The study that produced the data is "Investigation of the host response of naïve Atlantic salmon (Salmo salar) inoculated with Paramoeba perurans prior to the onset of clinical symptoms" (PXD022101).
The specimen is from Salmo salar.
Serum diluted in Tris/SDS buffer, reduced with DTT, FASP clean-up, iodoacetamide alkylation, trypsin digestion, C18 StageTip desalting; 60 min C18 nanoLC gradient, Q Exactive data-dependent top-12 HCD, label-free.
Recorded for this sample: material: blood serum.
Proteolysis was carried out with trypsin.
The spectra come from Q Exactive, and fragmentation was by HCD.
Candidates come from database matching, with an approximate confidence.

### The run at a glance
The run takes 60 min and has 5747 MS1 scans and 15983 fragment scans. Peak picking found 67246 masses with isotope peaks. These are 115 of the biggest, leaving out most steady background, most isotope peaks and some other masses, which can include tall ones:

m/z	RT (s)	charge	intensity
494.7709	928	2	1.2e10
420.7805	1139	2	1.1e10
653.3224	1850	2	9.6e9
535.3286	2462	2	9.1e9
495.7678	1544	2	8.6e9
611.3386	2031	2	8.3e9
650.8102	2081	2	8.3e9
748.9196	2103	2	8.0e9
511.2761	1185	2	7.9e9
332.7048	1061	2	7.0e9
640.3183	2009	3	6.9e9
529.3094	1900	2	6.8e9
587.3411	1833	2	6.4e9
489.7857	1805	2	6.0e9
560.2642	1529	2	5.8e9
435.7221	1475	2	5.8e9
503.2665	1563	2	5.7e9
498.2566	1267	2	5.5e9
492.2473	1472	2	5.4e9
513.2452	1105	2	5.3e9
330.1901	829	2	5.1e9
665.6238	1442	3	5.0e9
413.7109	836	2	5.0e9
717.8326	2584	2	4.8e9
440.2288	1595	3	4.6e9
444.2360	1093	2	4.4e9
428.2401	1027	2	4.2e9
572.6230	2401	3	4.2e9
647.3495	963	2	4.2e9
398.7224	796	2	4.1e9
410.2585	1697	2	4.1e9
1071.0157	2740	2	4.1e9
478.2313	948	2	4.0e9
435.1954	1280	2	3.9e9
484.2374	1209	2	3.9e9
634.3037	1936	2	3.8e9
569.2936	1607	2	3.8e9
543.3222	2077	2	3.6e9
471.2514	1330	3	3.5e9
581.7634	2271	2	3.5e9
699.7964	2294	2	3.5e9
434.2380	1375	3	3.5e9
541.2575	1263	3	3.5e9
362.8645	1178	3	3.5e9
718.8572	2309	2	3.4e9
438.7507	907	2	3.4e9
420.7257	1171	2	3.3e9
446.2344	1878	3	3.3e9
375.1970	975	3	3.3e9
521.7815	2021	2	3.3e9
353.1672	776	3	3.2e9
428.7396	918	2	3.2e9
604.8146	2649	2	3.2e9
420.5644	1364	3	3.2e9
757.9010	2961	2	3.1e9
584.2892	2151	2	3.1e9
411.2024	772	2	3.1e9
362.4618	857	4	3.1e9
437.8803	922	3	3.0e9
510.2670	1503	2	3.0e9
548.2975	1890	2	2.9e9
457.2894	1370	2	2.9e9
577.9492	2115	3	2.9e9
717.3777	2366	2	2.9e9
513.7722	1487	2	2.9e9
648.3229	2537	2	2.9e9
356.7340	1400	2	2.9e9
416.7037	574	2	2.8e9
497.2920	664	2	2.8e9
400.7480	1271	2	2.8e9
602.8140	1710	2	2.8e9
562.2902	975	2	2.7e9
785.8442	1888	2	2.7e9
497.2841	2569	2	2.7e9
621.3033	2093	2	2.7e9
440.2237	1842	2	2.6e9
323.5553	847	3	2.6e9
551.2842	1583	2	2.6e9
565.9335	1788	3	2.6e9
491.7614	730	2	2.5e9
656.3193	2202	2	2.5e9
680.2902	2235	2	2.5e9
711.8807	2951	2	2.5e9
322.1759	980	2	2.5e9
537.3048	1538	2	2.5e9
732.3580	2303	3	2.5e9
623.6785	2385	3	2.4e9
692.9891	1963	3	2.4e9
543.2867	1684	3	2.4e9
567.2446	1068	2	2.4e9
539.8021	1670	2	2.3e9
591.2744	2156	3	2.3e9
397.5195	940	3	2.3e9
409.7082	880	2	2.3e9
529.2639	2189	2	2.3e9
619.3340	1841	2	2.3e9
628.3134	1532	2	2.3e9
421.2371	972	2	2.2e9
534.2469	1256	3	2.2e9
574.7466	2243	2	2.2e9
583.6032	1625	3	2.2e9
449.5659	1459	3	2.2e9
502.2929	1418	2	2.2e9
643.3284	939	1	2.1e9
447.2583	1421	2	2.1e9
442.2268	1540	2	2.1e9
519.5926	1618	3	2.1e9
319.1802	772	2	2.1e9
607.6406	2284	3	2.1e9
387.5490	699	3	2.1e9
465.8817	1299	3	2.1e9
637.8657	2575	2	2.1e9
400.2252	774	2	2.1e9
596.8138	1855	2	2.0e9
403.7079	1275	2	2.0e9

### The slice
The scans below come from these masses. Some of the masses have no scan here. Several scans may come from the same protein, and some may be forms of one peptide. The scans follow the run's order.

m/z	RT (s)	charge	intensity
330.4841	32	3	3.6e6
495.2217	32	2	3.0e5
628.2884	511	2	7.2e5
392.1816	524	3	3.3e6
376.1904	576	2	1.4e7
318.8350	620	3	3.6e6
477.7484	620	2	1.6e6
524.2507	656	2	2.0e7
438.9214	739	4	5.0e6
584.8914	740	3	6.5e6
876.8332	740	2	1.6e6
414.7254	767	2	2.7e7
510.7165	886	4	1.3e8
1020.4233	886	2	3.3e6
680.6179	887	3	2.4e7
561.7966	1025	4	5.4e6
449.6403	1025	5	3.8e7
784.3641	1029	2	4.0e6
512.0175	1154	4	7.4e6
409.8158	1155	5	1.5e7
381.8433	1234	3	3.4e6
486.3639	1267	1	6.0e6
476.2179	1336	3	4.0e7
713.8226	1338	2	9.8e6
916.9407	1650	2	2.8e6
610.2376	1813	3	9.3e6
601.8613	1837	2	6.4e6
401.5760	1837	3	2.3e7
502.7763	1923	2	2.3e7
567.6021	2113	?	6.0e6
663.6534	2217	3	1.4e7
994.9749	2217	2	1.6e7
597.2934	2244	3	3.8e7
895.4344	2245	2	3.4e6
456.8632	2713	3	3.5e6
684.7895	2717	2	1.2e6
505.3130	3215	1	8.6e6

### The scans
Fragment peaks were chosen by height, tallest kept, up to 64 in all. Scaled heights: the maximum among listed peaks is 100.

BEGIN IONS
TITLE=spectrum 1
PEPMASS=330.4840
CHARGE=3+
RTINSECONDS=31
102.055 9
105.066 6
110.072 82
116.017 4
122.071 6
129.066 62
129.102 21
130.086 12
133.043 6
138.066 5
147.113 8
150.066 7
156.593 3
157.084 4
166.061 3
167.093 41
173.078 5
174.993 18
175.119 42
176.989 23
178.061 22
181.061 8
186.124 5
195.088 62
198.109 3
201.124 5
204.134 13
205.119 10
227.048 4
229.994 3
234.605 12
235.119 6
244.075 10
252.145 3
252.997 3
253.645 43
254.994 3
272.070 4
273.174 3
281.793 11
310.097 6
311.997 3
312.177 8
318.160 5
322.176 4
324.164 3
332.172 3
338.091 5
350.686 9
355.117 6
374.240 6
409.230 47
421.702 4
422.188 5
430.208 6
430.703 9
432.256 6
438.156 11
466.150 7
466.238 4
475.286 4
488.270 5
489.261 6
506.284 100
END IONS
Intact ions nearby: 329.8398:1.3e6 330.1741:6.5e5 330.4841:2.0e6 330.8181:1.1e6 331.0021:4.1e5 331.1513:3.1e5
Fragment matches:
mz,ion
102.06,a1
110.07,imm. H
133.04,imm. C(cam)
156.59,y2(2+)
167.09,int. GH-CO
175.12,y1
195.09,int. GH
205.12,y3(2+)
235.12,int. HP
253.65,y4(2+)
272.07,b2-H2O
312.18,y2
322.18,y5(2+)
332.17,int. HPP
350.69,y6(2+)
355.12,int. C(cam)GH
409.23,y3
422.19,y7-NH3(2+)
430.70,y7(2+)
466.15,b4-H2O
488.27,y4-H2O
489.26,y4-NH3
506.28,y4
Best candidate: EC(cam)GHPPHR
Confidence in the match: secure

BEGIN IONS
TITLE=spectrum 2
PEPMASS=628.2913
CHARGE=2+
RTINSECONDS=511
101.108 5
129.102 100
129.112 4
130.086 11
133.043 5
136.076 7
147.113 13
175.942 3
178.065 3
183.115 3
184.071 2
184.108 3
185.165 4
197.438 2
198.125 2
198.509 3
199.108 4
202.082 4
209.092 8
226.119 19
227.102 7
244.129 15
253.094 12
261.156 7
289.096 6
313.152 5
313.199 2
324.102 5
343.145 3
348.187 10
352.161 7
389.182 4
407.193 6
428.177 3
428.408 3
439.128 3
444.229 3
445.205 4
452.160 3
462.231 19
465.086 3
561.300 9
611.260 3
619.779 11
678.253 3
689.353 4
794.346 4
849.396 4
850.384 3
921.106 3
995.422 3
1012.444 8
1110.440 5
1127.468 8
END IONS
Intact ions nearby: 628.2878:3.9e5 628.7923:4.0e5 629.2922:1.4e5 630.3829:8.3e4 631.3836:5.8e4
Fragment matches:
mz,ion
101.11,a1
129.10,y1-H2O
130.09,y1-NH3
133.04,imm. C(cam)
136.08,imm. Y
147.11,y1
184.07,int. NS-H2O
202.08,int. NS
226.12,b2-H2O
227.10,b2-NH3
244.13,b2
261.16,y2
289.10,int. C(cam)Q
324.10,int. YC(cam)
348.19,y3
389.18,b3-H2O
407.19,b3
439.13,int. DYC(cam)
445.21,y4-NH3
452.16,int. YC(cam)Q
462.23,y4
561.30,y5
619.78,parent-NH3(2+)
678.25,b5-NH3
689.35,y6
794.35,b6
849.40,y7
995.42,b8
1012.44,y8
1110.44,y9-NH3
1127.47,y9
Best candidate: KDYC(cam)QVNSNK
Confidence in the match: secure

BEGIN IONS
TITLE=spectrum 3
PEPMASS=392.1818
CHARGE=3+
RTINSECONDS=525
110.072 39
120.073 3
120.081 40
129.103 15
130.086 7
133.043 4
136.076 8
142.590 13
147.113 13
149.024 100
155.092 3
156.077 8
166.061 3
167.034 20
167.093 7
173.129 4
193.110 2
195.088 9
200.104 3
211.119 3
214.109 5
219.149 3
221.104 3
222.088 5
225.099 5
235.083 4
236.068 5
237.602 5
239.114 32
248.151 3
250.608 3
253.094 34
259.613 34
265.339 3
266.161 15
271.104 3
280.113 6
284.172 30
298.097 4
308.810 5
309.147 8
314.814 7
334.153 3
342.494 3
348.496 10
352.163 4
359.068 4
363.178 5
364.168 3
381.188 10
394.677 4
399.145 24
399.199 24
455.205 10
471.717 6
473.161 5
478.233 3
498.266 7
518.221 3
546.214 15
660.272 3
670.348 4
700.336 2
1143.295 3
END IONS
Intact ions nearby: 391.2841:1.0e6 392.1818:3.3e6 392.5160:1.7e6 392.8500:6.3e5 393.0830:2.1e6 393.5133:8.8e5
Fragment matches: none
Best candidate: unassigned

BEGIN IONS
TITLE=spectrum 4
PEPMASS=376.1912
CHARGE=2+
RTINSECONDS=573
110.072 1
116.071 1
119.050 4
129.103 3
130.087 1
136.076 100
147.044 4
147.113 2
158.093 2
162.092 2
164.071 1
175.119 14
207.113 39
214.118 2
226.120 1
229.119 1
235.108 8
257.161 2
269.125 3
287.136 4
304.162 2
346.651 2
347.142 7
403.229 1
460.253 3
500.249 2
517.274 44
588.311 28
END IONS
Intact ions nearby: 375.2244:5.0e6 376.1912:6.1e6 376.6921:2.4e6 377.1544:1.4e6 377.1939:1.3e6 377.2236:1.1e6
Fragment matches:
mz,ion
136.08,imm. Y
158.09,y1-NH3
175.12,y1
207.11,a2
214.12,int. GGV
229.12,int. VE
235.11,b2
287.14,y2-NH3
304.16,y2
403.23,y3
460.25,y4
500.25,y5-NH3
517.27,y5
588.31,y6
Best candidate: YAGGVER
Confidence in the match: secure

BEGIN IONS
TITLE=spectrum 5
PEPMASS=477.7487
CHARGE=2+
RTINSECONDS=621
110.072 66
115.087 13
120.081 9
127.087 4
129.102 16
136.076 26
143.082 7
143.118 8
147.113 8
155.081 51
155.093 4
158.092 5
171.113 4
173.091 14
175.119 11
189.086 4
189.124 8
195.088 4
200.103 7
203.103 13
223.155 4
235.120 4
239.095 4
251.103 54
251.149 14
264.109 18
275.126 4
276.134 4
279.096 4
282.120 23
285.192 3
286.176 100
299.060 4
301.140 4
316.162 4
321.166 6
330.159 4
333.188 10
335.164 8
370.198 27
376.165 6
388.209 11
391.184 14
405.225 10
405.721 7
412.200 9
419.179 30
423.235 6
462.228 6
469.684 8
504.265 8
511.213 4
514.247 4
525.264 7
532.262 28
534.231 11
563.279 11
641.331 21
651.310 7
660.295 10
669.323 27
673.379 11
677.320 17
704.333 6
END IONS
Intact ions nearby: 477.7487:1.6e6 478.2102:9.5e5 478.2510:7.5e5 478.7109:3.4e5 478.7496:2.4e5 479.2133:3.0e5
Fragment matches:
mz,ion
110.07,imm. H
127.09,int. PG-CO
155.08,int. PG
171.11,y2-H2O
189.12,y2
195.09,int. GH
223.16,int. HI-CO
235.12,int. HP
251.15,int. HI
264.11,b3-H2O
275.13,int. HH
282.12,b3
286.18,y3
335.16,b6(2+)
388.21,int. HHI
391.18,a4
405.23,y4-H2O
405.72,y7(2+)
412.20,b8(2+)
419.18,b4
423.24,y4
504.27,a5
514.25,b5-H2O
525.26,int. HHIH
532.26,b5
651.31,b6-H2O
669.32,b6
673.38,y6
Best candidate: SGHHIHPGI
Confidence in the match: secure

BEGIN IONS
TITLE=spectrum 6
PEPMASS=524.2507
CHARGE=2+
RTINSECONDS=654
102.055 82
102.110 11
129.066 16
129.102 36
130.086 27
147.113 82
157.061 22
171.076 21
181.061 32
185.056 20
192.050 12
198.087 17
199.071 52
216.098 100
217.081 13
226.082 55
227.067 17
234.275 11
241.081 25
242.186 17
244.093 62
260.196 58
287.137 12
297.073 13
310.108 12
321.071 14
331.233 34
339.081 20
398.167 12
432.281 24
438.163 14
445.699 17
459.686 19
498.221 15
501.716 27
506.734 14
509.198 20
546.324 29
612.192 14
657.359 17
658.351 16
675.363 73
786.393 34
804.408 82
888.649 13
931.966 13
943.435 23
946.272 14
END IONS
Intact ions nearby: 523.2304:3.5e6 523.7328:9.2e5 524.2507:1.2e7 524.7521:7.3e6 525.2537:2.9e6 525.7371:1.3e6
Fragment matches:
mz,ion
102.06,imm. E
129.10,y1-H2O
130.09,y1-NH3
147.11,y1
216.10,a2
226.08,b2-H2O
227.07,b2-NH3
242.19,y2-H2O
244.09,b2
260.20,y2
287.14,int. NTA
331.23,y3
432.28,y4
546.32,y5
657.36,y6-H2O
675.36,y6
786.39,y7-H2O
804.41,y7
Best candidate: NEEENTALK
Confidence in the match: secure

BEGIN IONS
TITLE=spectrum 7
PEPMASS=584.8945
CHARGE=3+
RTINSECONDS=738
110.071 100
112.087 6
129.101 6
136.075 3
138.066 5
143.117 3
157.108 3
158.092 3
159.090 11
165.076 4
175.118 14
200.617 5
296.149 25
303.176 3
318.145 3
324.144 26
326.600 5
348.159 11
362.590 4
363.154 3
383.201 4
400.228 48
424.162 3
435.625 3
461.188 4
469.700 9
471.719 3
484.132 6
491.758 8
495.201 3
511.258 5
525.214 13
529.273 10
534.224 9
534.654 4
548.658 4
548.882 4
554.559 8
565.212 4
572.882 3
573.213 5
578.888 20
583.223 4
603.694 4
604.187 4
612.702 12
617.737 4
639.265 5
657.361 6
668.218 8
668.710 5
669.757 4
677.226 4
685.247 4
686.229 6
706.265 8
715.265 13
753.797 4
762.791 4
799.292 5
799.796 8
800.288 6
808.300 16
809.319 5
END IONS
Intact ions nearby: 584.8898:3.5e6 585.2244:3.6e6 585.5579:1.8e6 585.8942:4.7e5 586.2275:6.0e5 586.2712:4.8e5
Fragment matches:
mz,ion
110.07,imm. H
112.09,imm. R-NH3
157.11,y1-H2O
158.09,y1-NH3
159.09,imm. W
175.12,y1
200.62,y4(2+)
296.15,a2
303.18,y3
324.14,b2
383.20,y4-NH3
400.23,y4
461.19,y8-NH3(2+)
469.70,y8(2+)
511.26,y5-H2O
525.21,y9-H2O(2+)
529.27,y5
534.22,y9(2+)
548.66,b8(2+)
578.89,parent-H2O(3+)
583.22,y10-NH3(2+)
603.69,b9-H2O(2+)
604.19,b9-NH3(2+)
612.70,b9(2+)
657.36,y6
668.22,b5-H2O
668.71,b10-NH3(2+)
677.23,b10(2+)
686.23,b5
706.27,y12-H2O(2+)
715.27,y12(2+)
799.29,y13-H2O(2+)
799.80,y13-NH3(2+)
808.30,y13(2+)
Best candidate: HWSC(cam)DENEKEPGAR, carrying a calcium ion in place of two protons (+37.947 Da) at an undetermined site
Confidence in the match: probable

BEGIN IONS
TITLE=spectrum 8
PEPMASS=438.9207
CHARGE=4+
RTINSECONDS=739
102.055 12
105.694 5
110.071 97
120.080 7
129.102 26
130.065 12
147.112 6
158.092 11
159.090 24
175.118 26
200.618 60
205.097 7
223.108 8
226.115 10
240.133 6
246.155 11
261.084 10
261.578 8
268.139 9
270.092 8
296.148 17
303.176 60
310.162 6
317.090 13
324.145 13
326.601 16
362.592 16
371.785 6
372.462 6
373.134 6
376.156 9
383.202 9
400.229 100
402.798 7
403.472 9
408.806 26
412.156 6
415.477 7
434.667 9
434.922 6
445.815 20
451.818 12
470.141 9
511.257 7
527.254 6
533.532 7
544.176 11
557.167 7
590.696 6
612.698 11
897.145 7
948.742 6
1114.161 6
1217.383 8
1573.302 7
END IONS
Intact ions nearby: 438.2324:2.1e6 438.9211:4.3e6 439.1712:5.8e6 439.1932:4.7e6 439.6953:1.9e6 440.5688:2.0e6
Same neutral mass as scan 7, at another charge and at about the same time. A modification may sit on another residue here, which would move the fragments between the two sites. Shared peaks include that scan's b2, b9(2+), y1, y3, y4 and y4(2+).
Fragment matches:
mz,ion
102.06,imm. E
110.07,imm. H
158.09,y1-NH3
159.09,imm. W
175.12,y1
200.62,y4(2+)
246.16,y2
296.15,a2
303.18,y3
324.15,b2
362.59,b5(2+)
373.13,int. ENE
383.20,y4-NH3
400.23,y4
408.81,b9(3+)
434.67,parent-NH3(4+)
451.82,b10(3+)
511.26,y5-H2O
612.70,b9(2+)
Best candidate: HWSC(cam)DENEKEPGAR plus a calcium ion in place of two protons (+37.947 Da), site not determined
Confidence in the match: probable

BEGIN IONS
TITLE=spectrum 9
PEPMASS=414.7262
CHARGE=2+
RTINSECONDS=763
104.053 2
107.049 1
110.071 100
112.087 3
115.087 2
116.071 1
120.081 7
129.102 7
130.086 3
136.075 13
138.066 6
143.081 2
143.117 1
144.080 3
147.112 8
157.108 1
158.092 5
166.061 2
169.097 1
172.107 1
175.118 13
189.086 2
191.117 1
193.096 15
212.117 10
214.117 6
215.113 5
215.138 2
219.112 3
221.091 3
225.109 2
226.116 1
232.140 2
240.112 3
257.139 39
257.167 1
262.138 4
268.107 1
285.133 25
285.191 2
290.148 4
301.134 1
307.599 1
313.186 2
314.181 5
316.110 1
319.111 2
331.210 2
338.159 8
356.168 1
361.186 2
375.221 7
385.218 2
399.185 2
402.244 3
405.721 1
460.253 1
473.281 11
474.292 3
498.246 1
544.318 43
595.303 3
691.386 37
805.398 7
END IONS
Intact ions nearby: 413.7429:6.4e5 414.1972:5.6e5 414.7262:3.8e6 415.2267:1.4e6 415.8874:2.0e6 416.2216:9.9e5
Fragment matches:
mz,ion
110.07,imm. H
112.09,imm. R-NH3
115.09,int. AA-CO
120.08,imm. F
143.08,int. AA
157.11,y1-H2O
158.09,y1-NH3
175.12,y1
191.12,int. FA-CO
214.12,int. AAA
215.11,y2-NH3
219.11,int. FA
232.14,y2
257.14,a2
285.13,b2
290.15,int. FAA
313.19,int. AAAV
314.18,y3-NH3
331.21,y3
338.16,b3-H2O
356.17,b3
361.19,int. FAAA
385.22,y4-NH3
402.24,y4
405.72,parent-H2O(2+)
473.28,y5
498.25,b5
544.32,y6
691.39,y7
Best candidate: HFAAAVGR
Confidence in the match: secure

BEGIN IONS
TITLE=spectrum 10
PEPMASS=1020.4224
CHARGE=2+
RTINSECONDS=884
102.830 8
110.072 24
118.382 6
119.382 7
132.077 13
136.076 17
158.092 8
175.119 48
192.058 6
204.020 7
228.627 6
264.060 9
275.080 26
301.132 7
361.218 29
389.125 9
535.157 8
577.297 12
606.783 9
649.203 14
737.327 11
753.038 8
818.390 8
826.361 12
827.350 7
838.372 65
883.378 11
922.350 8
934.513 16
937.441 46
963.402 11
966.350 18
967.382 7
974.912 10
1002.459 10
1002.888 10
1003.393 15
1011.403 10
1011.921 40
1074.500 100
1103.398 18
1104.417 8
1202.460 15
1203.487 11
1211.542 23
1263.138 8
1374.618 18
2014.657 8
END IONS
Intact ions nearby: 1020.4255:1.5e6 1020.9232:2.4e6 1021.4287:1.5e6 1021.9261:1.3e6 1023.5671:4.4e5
Fragment matches:
mz,ion
110.07,imm. H
136.08,imm. Y
158.09,y1-NH3
175.12,y1
275.08,b2
361.22,y3
389.13,b3
577.30,y5
649.20,b6-NH3
737.33,y6
826.36,y14(2+)
838.37,y7
883.38,y15(2+)
937.44,y8
963.40,y16(2+)
966.35,b8
1011.40,parent-H2O(2+)
1011.92,parent-NH3(2+)
1074.50,y9
1103.40,b9
1202.46,b10
1211.54,y10
1374.62,y11
Best candidate: NC(cam)NGGYYHHVTC(cam)SESVR
Confidence in the match: secure

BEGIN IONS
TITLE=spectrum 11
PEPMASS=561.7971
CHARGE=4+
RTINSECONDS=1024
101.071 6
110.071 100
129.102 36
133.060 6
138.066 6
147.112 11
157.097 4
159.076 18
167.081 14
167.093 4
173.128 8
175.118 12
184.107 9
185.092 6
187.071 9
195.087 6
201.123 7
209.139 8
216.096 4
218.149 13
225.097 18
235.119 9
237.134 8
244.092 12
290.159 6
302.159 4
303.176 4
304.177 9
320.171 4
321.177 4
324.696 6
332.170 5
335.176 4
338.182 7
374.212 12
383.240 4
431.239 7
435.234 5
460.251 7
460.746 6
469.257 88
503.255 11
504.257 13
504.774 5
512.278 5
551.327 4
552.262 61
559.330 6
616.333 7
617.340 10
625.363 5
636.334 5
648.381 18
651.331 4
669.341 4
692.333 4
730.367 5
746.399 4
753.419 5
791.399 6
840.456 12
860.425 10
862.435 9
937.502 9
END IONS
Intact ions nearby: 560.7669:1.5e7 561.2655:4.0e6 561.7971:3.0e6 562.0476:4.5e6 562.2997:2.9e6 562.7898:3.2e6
Fragment matches:
mz,ion
110.07,imm. H
201.12,y2-NH3
218.15,y2
225.10,b2
244.09,int. GEG
320.17,b3-H2O
324.70,y6(2+)
332.17,int. PPH
335.18,b6(2+)
338.18,b3
431.24,int. PPHV
435.23,b4
551.33,y5
559.33,int. PPHVK
636.33,y18(3+)
648.38,y6
651.33,b6-H2O
669.34,b6
730.37,b14(2+)
Best candidate: HSLPPHPTHVLGEGHPPHVKA
Confidence in the match: probable

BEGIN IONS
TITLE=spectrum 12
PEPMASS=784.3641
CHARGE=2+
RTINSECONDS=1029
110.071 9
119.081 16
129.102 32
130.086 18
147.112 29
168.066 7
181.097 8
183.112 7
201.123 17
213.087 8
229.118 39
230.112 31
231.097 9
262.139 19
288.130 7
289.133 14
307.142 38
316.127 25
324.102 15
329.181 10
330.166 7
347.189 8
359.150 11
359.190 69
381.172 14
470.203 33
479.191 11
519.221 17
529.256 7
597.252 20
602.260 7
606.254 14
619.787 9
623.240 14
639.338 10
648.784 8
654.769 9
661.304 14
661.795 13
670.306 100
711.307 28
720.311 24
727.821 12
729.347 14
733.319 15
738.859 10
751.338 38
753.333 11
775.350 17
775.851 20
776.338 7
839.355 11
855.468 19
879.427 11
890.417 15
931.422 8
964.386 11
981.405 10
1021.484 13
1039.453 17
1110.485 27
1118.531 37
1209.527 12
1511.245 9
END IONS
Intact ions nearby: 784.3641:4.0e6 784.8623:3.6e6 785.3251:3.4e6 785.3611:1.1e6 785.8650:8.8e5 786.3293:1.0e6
Fragment matches: none
Best candidate: no confident match

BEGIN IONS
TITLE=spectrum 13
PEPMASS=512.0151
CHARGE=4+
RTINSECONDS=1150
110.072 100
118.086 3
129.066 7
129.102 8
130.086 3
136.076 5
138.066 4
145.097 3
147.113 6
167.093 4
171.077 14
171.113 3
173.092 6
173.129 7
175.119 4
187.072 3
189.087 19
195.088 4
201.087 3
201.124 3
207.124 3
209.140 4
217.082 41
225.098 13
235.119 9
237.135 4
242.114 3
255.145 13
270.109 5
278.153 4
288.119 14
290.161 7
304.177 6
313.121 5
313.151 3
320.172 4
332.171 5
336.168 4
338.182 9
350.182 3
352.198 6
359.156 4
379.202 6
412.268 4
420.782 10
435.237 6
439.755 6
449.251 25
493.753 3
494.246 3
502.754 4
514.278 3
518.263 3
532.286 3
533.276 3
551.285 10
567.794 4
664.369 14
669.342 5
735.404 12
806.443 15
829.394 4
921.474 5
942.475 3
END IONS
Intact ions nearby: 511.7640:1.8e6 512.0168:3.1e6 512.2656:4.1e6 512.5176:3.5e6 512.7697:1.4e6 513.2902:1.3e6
Against scan 11, the neutral mass is about 199.13 Da lighter. The peaks in common include that scan's b2, b3, b4 and b6. Shifted by that mass: that scan's y5 to 352.20 (y3 here), y6 to 449.25 (y4 here).
Fragment matches:
mz,ion
110.07,imm. H
118.09,y1
225.10,b2
237.14,y2-H2O
255.15,y2
320.17,b3-H2O
332.17,int. PPH
336.17,int. HPT
338.18,b3
352.20,y3
435.24,b4
449.25,y4
493.75,b9-H2O(2+)
502.75,b9(2+)
514.28,b5-H2O
532.29,b5
669.34,b6
829.39,y8
942.48,y9
Best candidate: HSLPPHPTHVLGEGHPPHV
Confidence in the match: secure

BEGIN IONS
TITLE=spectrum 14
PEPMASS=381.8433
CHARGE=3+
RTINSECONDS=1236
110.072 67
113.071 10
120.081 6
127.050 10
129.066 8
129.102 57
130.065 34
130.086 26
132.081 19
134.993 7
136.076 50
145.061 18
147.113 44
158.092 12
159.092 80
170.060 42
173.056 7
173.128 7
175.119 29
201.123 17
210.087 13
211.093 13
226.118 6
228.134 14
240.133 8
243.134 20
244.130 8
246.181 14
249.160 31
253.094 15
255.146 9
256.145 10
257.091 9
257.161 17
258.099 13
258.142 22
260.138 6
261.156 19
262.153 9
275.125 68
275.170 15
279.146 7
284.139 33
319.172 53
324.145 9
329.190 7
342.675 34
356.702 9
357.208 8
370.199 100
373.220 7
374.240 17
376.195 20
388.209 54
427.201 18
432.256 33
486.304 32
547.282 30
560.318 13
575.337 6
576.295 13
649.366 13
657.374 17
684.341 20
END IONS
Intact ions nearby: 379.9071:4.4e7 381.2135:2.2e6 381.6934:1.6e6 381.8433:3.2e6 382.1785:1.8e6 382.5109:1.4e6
Fragment matches:
mz,ion
110.07,imm. H
145.06,a2
158.09,y1-NH3
159.09,imm. W
173.06,b2
175.12,y1
262.15,y2
319.17,y3
342.68,y6(2+)
427.20,y7-NH3(2+)
432.26,y4
547.28,y5
684.34,y6
Best candidate: DGTWHDIGSR
Confidence in the match: secure

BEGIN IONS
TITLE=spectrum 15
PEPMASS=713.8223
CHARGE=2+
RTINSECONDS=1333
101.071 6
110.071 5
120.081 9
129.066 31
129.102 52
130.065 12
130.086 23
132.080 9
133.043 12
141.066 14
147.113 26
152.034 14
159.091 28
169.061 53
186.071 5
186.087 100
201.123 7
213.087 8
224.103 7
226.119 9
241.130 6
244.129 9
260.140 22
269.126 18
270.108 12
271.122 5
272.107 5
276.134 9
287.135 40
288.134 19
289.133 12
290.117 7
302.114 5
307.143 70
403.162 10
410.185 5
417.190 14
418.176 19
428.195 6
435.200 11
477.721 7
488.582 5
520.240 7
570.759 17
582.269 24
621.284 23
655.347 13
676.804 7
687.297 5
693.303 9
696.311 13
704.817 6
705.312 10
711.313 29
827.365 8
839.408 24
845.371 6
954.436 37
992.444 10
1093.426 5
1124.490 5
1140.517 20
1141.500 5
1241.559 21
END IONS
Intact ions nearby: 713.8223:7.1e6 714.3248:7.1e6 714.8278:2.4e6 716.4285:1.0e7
Fragment matches:
mz,ion
101.07,imm. Q
120.08,imm. F
129.10,y1-H2O
130.09,y1-NH3
133.04,imm. C(cam)
147.11,y1
159.09,imm. W
169.06,b2-NH3
186.09,b2
244.13,int. DK
260.14,int. TW-CO
269.13,b3-H2O
270.11,b3-NH3
276.13,int. FQ
287.14,b3
288.13,int. TW
289.13,y2-H2O
290.12,y2-NH3
302.11,int. WD
307.14,y2
403.16,int. TWD
417.19,y3-H2O
418.18,y3-NH3
435.20,y3
477.72,y7(2+)
520.24,int. DKEF
570.76,y8(2+)
582.27,y4
621.28,y9(2+)
676.80,y10-NH3(2+)
693.30,y5-H2O
704.82,parent-H2O(2+)
705.31,parent-NH3(2+)
711.31,y5
827.37,b7-H2O
839.41,y6
845.37,b7
954.44,y7
992.44,b8
1140.52,y8
1241.56,y9
Best candidate: GQTWDKEFQC(cam)K
Confidence in the match: secure

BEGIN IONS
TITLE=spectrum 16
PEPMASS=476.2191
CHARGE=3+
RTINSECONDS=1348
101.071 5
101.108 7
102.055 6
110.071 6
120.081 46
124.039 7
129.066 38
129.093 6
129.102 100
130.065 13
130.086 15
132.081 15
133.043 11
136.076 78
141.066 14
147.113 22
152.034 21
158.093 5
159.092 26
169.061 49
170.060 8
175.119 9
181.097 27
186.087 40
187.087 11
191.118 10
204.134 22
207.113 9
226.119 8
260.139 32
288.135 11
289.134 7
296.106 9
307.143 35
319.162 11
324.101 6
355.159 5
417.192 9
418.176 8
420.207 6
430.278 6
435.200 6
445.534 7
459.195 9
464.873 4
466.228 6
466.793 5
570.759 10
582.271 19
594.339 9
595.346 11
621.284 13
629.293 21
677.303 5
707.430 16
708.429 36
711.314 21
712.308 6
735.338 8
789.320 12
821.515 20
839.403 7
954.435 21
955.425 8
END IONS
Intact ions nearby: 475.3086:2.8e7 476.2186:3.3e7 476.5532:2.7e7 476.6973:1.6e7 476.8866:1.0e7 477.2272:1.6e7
The same neutral mass as scan 15, at another charge and at about the same time. Recurring here: scan 15's y2, y3, y4, y5, y6, y7, y8(2+) and y9(2+).
Fragment matches:
mz,ion
101.07,imm. Q
101.11,imm. K
102.06,imm. E
120.08,imm. F
129.10,y1-H2O
130.09,y1-NH3
133.04,imm. C(cam)
147.11,y1
158.09,a2
159.09,imm. W
169.06,b2-NH3
186.09,b2
289.13,y2-H2O
307.14,y2
417.19,y3-H2O
418.18,y3-NH3
420.21,y6(2+)
435.20,y3
570.76,y8(2+)
582.27,y4
621.28,y9(2+)
711.31,y5
839.40,y6
954.44,y7
Best candidate: GQTWDKEFQC(cam)K
Confidence in the match: secure
Likely co-fragmented peptide: YC(cam)YFDGK, charge 2, m/z 476.70; its peaks: y2 204.13, y3 319.16, b2 324.10, y4 466.23, y5 629.29, y6 789.32

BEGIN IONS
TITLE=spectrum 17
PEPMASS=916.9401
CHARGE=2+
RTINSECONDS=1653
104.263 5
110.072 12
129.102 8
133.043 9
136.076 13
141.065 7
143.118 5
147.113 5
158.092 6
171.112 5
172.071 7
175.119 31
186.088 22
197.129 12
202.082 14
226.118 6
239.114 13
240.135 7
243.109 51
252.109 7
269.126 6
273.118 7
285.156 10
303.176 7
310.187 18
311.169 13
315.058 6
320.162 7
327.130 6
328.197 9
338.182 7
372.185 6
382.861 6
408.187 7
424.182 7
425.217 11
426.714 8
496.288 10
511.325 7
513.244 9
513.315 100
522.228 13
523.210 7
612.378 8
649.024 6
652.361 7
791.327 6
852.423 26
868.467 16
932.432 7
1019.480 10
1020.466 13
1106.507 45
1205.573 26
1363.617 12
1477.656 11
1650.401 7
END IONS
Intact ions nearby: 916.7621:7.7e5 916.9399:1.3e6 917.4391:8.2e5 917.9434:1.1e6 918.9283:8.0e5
Fragment matches:
mz,ion
133.04,imm. C(cam)
143.12,int. GI-CO
158.09,a2
171.11,int. GI
172.07,int. NG
175.12,y1
186.09,b2
197.13,int. VP
202.08,int. NS
243.11,b3
273.12,int. NSA
285.16,int. NGI
303.18,y2
338.18,b4-H2O
372.19,int. GINS
496.29,y4-NH3
513.32,y4
612.38,y5
932.43,y7
1019.48,y8
1106.51,y9
1205.57,y10
Best candidate: ANGINSAVSSC(cam)C(cam)VPIQR
Confidence in the match: secure

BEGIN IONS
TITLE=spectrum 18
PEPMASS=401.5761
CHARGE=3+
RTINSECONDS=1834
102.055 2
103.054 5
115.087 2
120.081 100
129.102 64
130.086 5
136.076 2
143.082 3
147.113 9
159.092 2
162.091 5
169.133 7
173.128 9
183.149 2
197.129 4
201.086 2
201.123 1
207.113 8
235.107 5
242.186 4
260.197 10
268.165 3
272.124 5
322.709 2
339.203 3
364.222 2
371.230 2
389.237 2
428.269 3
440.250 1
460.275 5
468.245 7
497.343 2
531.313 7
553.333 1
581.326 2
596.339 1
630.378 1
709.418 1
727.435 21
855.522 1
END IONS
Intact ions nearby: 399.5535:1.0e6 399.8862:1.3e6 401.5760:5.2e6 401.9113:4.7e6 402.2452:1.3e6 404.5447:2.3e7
Fragment matches:
mz,ion
102.06,imm. E
115.09,int. AA-CO
120.08,imm. F
129.10,y1-H2O
130.09,y1-NH3
143.08,int. AA
147.11,y1
169.13,int. PV-CO
173.13,int. SL-CO
197.13,int. PV
201.09,int. AE
201.12,int. SL
207.11,a2
235.11,b2
242.19,y2-H2O
260.20,y2
268.17,int. PVA
272.12,int. AAE
339.20,int. PVAA
364.22,y7(2+)
371.23,y3-H2O
389.24,y3
428.27,y8(2+)
460.28,y4
468.25,int. PVAAE
531.31,y5
581.33,int. PVAAEL
630.38,y6
709.42,y7-H2O
727.44,y7
855.52,y8
Best candidate: FSLKPVAAELK
Confidence in the match: secure

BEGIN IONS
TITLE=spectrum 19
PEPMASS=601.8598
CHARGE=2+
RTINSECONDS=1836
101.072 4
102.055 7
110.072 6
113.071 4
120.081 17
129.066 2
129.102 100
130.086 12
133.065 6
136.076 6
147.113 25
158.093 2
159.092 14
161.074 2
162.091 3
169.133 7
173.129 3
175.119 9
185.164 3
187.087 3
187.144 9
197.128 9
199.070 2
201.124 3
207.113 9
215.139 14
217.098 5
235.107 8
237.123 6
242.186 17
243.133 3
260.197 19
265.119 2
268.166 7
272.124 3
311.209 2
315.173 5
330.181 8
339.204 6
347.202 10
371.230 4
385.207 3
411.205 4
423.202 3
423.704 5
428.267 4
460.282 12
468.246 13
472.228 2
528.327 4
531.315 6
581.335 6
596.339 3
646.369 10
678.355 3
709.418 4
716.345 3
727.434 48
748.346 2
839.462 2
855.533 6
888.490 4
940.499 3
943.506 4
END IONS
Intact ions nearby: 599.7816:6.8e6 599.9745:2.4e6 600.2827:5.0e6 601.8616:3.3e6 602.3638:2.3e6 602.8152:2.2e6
Same neutral mass as scan 18, at another charge and at about the same time. The peaks in common include that scan's b2, y1, y2, y4, y5, y7, y8 and y8(2+).
Fragment matches:
mz,ion
102.06,imm. E
120.08,imm. F
129.10,y1-H2O
130.09,y1-NH3
147.11,y1
207.11,a2
217.10,b2-H2O
235.11,b2
242.19,y2-H2O
260.20,y2
268.17,int. PVA
272.12,int. AAE
330.18,b3-H2O
339.20,int. PVAA
371.23,y3-H2O
385.21,int. AAEL
428.27,y8(2+)
460.28,y4
468.25,int. PVAAE
528.33,y10(2+)
531.32,y5
709.42,y7-H2O
727.43,y7
855.53,y8
Best candidate: FSLKPVAAELK
Confidence in the match: secure

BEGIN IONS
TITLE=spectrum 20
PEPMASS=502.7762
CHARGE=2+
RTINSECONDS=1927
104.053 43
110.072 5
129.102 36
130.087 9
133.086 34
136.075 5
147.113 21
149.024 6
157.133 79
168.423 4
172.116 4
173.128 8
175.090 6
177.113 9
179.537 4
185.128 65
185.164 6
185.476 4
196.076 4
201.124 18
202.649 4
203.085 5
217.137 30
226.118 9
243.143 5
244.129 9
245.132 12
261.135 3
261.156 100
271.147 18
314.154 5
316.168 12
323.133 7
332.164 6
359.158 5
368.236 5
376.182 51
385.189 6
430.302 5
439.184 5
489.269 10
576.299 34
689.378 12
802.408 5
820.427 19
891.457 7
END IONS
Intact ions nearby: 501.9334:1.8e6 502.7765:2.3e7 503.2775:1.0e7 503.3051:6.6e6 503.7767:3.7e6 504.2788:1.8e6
Fragment matches:
mz,ion
104.05,imm. M
129.10,y1-H2O
130.09,y1-NH3
147.11,y1
157.13,a2
173.13,int. LS-CO
175.09,int. AM-CO
185.13,b2
201.12,int. LS
203.09,int. AM
217.14,int. ML-CO
243.14,y2-H2O
244.13,y2-NH3
245.13,int. ML
261.16,y2
314.15,int. MLS-H2O
316.17,b3
332.16,int. MLS
359.16,y3-NH3
376.18,y3
489.27,y4
576.30,y5
689.38,y6
802.41,y7-H2O
820.43,y7
891.46,y8
Best candidate: LAMLSIN(deam)NK
Confidence in the match: secure

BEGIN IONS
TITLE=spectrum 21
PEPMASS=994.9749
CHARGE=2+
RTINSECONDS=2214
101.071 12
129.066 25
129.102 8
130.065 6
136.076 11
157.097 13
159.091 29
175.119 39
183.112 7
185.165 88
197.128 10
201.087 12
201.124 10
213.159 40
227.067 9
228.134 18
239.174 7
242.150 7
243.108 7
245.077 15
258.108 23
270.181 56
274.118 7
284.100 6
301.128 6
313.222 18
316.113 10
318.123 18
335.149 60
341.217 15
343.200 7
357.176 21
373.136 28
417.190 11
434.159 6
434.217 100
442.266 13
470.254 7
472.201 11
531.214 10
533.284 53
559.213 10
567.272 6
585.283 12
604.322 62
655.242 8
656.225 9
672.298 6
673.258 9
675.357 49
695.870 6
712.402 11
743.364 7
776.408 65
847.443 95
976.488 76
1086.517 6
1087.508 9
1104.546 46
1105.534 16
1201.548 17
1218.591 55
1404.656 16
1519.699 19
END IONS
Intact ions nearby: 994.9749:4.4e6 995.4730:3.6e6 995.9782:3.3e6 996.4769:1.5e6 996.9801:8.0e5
Fragment matches:
mz,ion
101.07,imm. Q
129.07,int. GA
129.10,int. VG-CO
157.10,int. VG
159.09,imm. W
175.12,y1
185.17,a2
201.09,int. AE
213.16,b2
227.07,int. ED-H2O
228.13,int. VGA
242.15,int. AAV
243.11,int. NQ
245.08,int. ED
258.11,int. QE
270.18,b3
301.13,int. WN
313.22,a4
316.11,int. AED
318.12,y2-NH3
335.15,y2
341.22,b4
357.18,int. VGAE
373.14,int. GAED
417.19,y3-NH3
434.22,y3
442.27,a5
470.25,b5
533.28,y4
567.27,b6-H2O
585.28,b6
604.32,y5
675.36,y6
776.41,y7
847.44,y8
976.49,y9
1087.51,y10-NH3
1104.55,y10
1201.55,y11-NH3
1218.59,y11
1404.66,y12
1519.70,y13
Best candidate: IVGAEDWNQEATAAVVC(cam)R
Confidence in the match: secure

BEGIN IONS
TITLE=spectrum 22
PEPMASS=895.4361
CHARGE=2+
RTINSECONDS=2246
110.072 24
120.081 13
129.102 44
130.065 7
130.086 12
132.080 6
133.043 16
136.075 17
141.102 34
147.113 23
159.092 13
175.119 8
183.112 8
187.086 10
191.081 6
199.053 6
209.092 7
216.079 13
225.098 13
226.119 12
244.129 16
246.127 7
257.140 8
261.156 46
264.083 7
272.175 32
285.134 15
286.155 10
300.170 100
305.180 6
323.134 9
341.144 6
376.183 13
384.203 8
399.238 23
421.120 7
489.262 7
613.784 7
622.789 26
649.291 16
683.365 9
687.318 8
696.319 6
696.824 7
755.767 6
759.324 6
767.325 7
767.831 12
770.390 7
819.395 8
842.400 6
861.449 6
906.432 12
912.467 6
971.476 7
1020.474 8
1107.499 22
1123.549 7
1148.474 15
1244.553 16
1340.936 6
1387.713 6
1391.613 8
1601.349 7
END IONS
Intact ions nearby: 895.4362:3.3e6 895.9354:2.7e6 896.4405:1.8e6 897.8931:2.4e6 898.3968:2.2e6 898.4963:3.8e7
Fragment matches:
mz,ion
110.07,imm. H
120.08,imm. F
129.10,y1-H2O
130.09,y1-NH3
133.04,imm. C(cam)
147.11,y1
159.09,imm. W
225.10,int. HS
244.13,y2-NH3
257.14,int. FH-CO
261.16,y2
272.18,a2
285.13,int. FH
286.16,int. WV
300.17,b2
376.18,y3
384.20,int. VFH
399.24,b3
489.26,y4
613.78,y11-H2O(2+)
622.79,y11(2+)
649.29,y5
683.37,b5
687.32,y12-H2O(2+)
696.32,y12(2+)
696.82,y12(2+) M+1
770.39,b6
819.40,y7
906.43,y8
971.48,b8
1020.47,y9
1107.50,y10
1123.55,b10-H2O
1244.55,y11
1391.61,y12
Best candidate: IWVFHSNSGLC(cam)LDNK
Confidence in the match: secure

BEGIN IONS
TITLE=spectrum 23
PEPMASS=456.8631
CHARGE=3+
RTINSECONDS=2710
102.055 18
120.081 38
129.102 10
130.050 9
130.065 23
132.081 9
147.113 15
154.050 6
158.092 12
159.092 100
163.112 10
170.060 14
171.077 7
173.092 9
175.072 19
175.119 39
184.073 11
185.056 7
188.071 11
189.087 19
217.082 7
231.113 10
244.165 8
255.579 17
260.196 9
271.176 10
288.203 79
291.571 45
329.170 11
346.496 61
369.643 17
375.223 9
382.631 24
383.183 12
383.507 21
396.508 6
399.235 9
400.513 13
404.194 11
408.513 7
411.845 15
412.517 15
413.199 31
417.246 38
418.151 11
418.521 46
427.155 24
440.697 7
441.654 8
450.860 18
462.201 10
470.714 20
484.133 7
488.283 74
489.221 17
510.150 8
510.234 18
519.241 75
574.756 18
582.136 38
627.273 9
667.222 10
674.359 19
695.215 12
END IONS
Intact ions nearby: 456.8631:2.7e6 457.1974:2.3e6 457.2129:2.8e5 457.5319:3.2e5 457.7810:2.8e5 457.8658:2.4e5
Fragment matches:
mz,ion
102.06,imm. E
158.09,y1-NH3
159.09,imm. W
175.07,a2
175.12,y1
185.06,b2-H2O
189.09,int. SE-CO
217.08,int. SE
271.18,y2-NH3
288.20,y2
329.17,y5-NH3(2+)
346.50,y8(3+)
399.24,y3-H2O
417.25,y3
418.52,y10(3+)
450.86,parent-H2O(3+)
462.20,y7-NH3(2+)
470.71,y7(2+)
488.28,y4
510.23,y8-H2O(2+)
519.24,y8(2+)
574.76,y9-H2O(2+)
582.14,b5
627.27,y10(2+)
667.22,a6
674.36,y5
695.22,b6
Best candidate: DSEPDLWAELR with a calcium ion in place of two protons (+37.947 Da); the site is not settled
Confidence in the match: probable

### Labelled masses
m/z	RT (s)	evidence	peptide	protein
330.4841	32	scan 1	EC(cam)GHPPHR	ahsg1
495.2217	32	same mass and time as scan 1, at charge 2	EC(cam)GHPPHR	ahsg1
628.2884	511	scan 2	KDYC(cam)QVNSNK	Protein AMBP (A0A1S3LTS1)
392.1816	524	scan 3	no label	-
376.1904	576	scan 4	YAGGVER	Scavenger receptor cysteine-rich type 1 protein M130 isoform X1 (A0A1S3M5V7)
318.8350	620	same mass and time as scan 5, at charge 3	SGHHIHPGI	ahsg1
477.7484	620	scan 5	SGHHIHPGI	ahsg1
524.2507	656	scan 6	NEEENTALK	MBL2
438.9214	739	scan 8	HWSC(cam)DENEKEPGAR with a calcium ion in place of two protons (+37.947 Da); the site is not settled	ahsg1
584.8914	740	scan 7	HWSC(cam)DENEKEPGAR + a calcium ion in place of two protons (+37.947 Da) (site open)	ahsg1
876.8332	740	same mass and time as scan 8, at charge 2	HWSC(cam)DENEKEPGAR, carrying a calcium ion in place of two protons (+37.947 Da) at an undetermined site	ahsg1
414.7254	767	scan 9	HFAAAVGR	pgk1
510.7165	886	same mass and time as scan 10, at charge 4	NC(cam)NGGYYHHVTC(cam)SESVR	Scavenger receptor cysteine-rich type 1 protein M130 isoform X1 (A0A1S3M5V7)
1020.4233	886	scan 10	NC(cam)NGGYYHHVTC(cam)SESVR	Scavenger receptor cysteine-rich type 1 protein M130 isoform X1 (A0A1S3M5V7)
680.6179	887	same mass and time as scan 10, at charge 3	NC(cam)NGGYYHHVTC(cam)SESVR	Scavenger receptor cysteine-rich type 1 protein M130 isoform X1 (A0A1S3M5V7)
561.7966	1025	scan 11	HSLPPHPTHVLGEGHPPHVKA	ahsg1
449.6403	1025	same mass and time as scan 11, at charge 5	HSLPPHPTHVLGEGHPPHVKA	ahsg1
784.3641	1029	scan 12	no label	-
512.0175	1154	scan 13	HSLPPHPTHVLGEGHPPHV	ahsg1
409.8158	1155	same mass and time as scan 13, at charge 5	HSLPPHPTHVLGEGHPPHV	ahsg1
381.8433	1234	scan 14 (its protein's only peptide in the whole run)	DGTWHDIGSR	msmbl (rests on one peptide)
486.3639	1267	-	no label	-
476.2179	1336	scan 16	GQTWDKEFQC(cam)K	Scavenger receptor cysteine-rich type 1 protein M130 isoform X1 (A0A1S3M5V7)
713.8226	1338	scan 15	GQTWDKEFQC(cam)K	Scavenger receptor cysteine-rich type 1 protein M130 isoform X1 (A0A1S3M5V7)
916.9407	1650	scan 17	ANGINSAVSSC(cam)C(cam)VPIQR	Inhibin beta B chain (A0A1S3LER5)
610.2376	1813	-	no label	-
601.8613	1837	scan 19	FSLKPVAAELK	pgk1
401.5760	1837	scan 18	FSLKPVAAELK	pgk1
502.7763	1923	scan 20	LAMLSIN(deam)NK	ahsg1
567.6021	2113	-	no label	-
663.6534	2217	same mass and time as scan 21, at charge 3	IVGAEDWNQEATAAVVC(cam)R	Scavenger receptor cysteine-rich type 1 protein M130 isoform X1 (A0A1S3M5V7)
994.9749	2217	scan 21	IVGAEDWNQEATAAVVC(cam)R	Scavenger receptor cysteine-rich type 1 protein M130 isoform X1 (A0A1S3M5V7)
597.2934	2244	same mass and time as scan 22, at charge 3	IWVFHSNSGLC(cam)LDNK	Protein AMBP (A0A1S3LTS1)
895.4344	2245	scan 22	IWVFHSNSGLC(cam)LDNK	Protein AMBP (A0A1S3LTS1)
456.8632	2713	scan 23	DSEPDLWAELR with a calcium ion in place of two protons (+37.947 Da) (unlocalised)	Scavenger receptor cysteine-rich type 1 protein M130 isoform X1 (A0A1S3M5V7)
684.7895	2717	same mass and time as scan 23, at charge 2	DSEPDLWAELR with a calcium ion in place of two protons (+37.947 Da); the site is not settled	Scavenger receptor cysteine-rich type 1 protein M130 isoform X1 (A0A1S3M5V7)
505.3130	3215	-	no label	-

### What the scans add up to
- Scans 1, 5, 7, 8, 11, 13 and 20: 6 peptides of Alpha-2-HS-glycoprotein 1 (ahsg1, A0A1S3KKE9). These scans cover residues 33-55, 270-286 and 377-397 of its 397 residues.
- Scans 2 and 22: 2 peptides of Protein AMBP (LOC100136563, A0A1S3LTS1). These scans cover residues 306-330 of its 356 residues.
- Scans 4, 10, 15, 16, 21 and 23: 5 peptides of Scavenger receptor cysteine-rich type 1 protein M130 isoform X1 (LOC106570622, A0A1S3M5V7). These scans cover residues 58-68, 314-330, 388-398, 442-448 and 456-473 of its 527 residues.
- Scans 9, 18 and 19: 2 peptides of Phosphoglycerate kinase (pgk1, B5DFX8). These scans cover residues 76-86 and 323-330 of its 417 residues.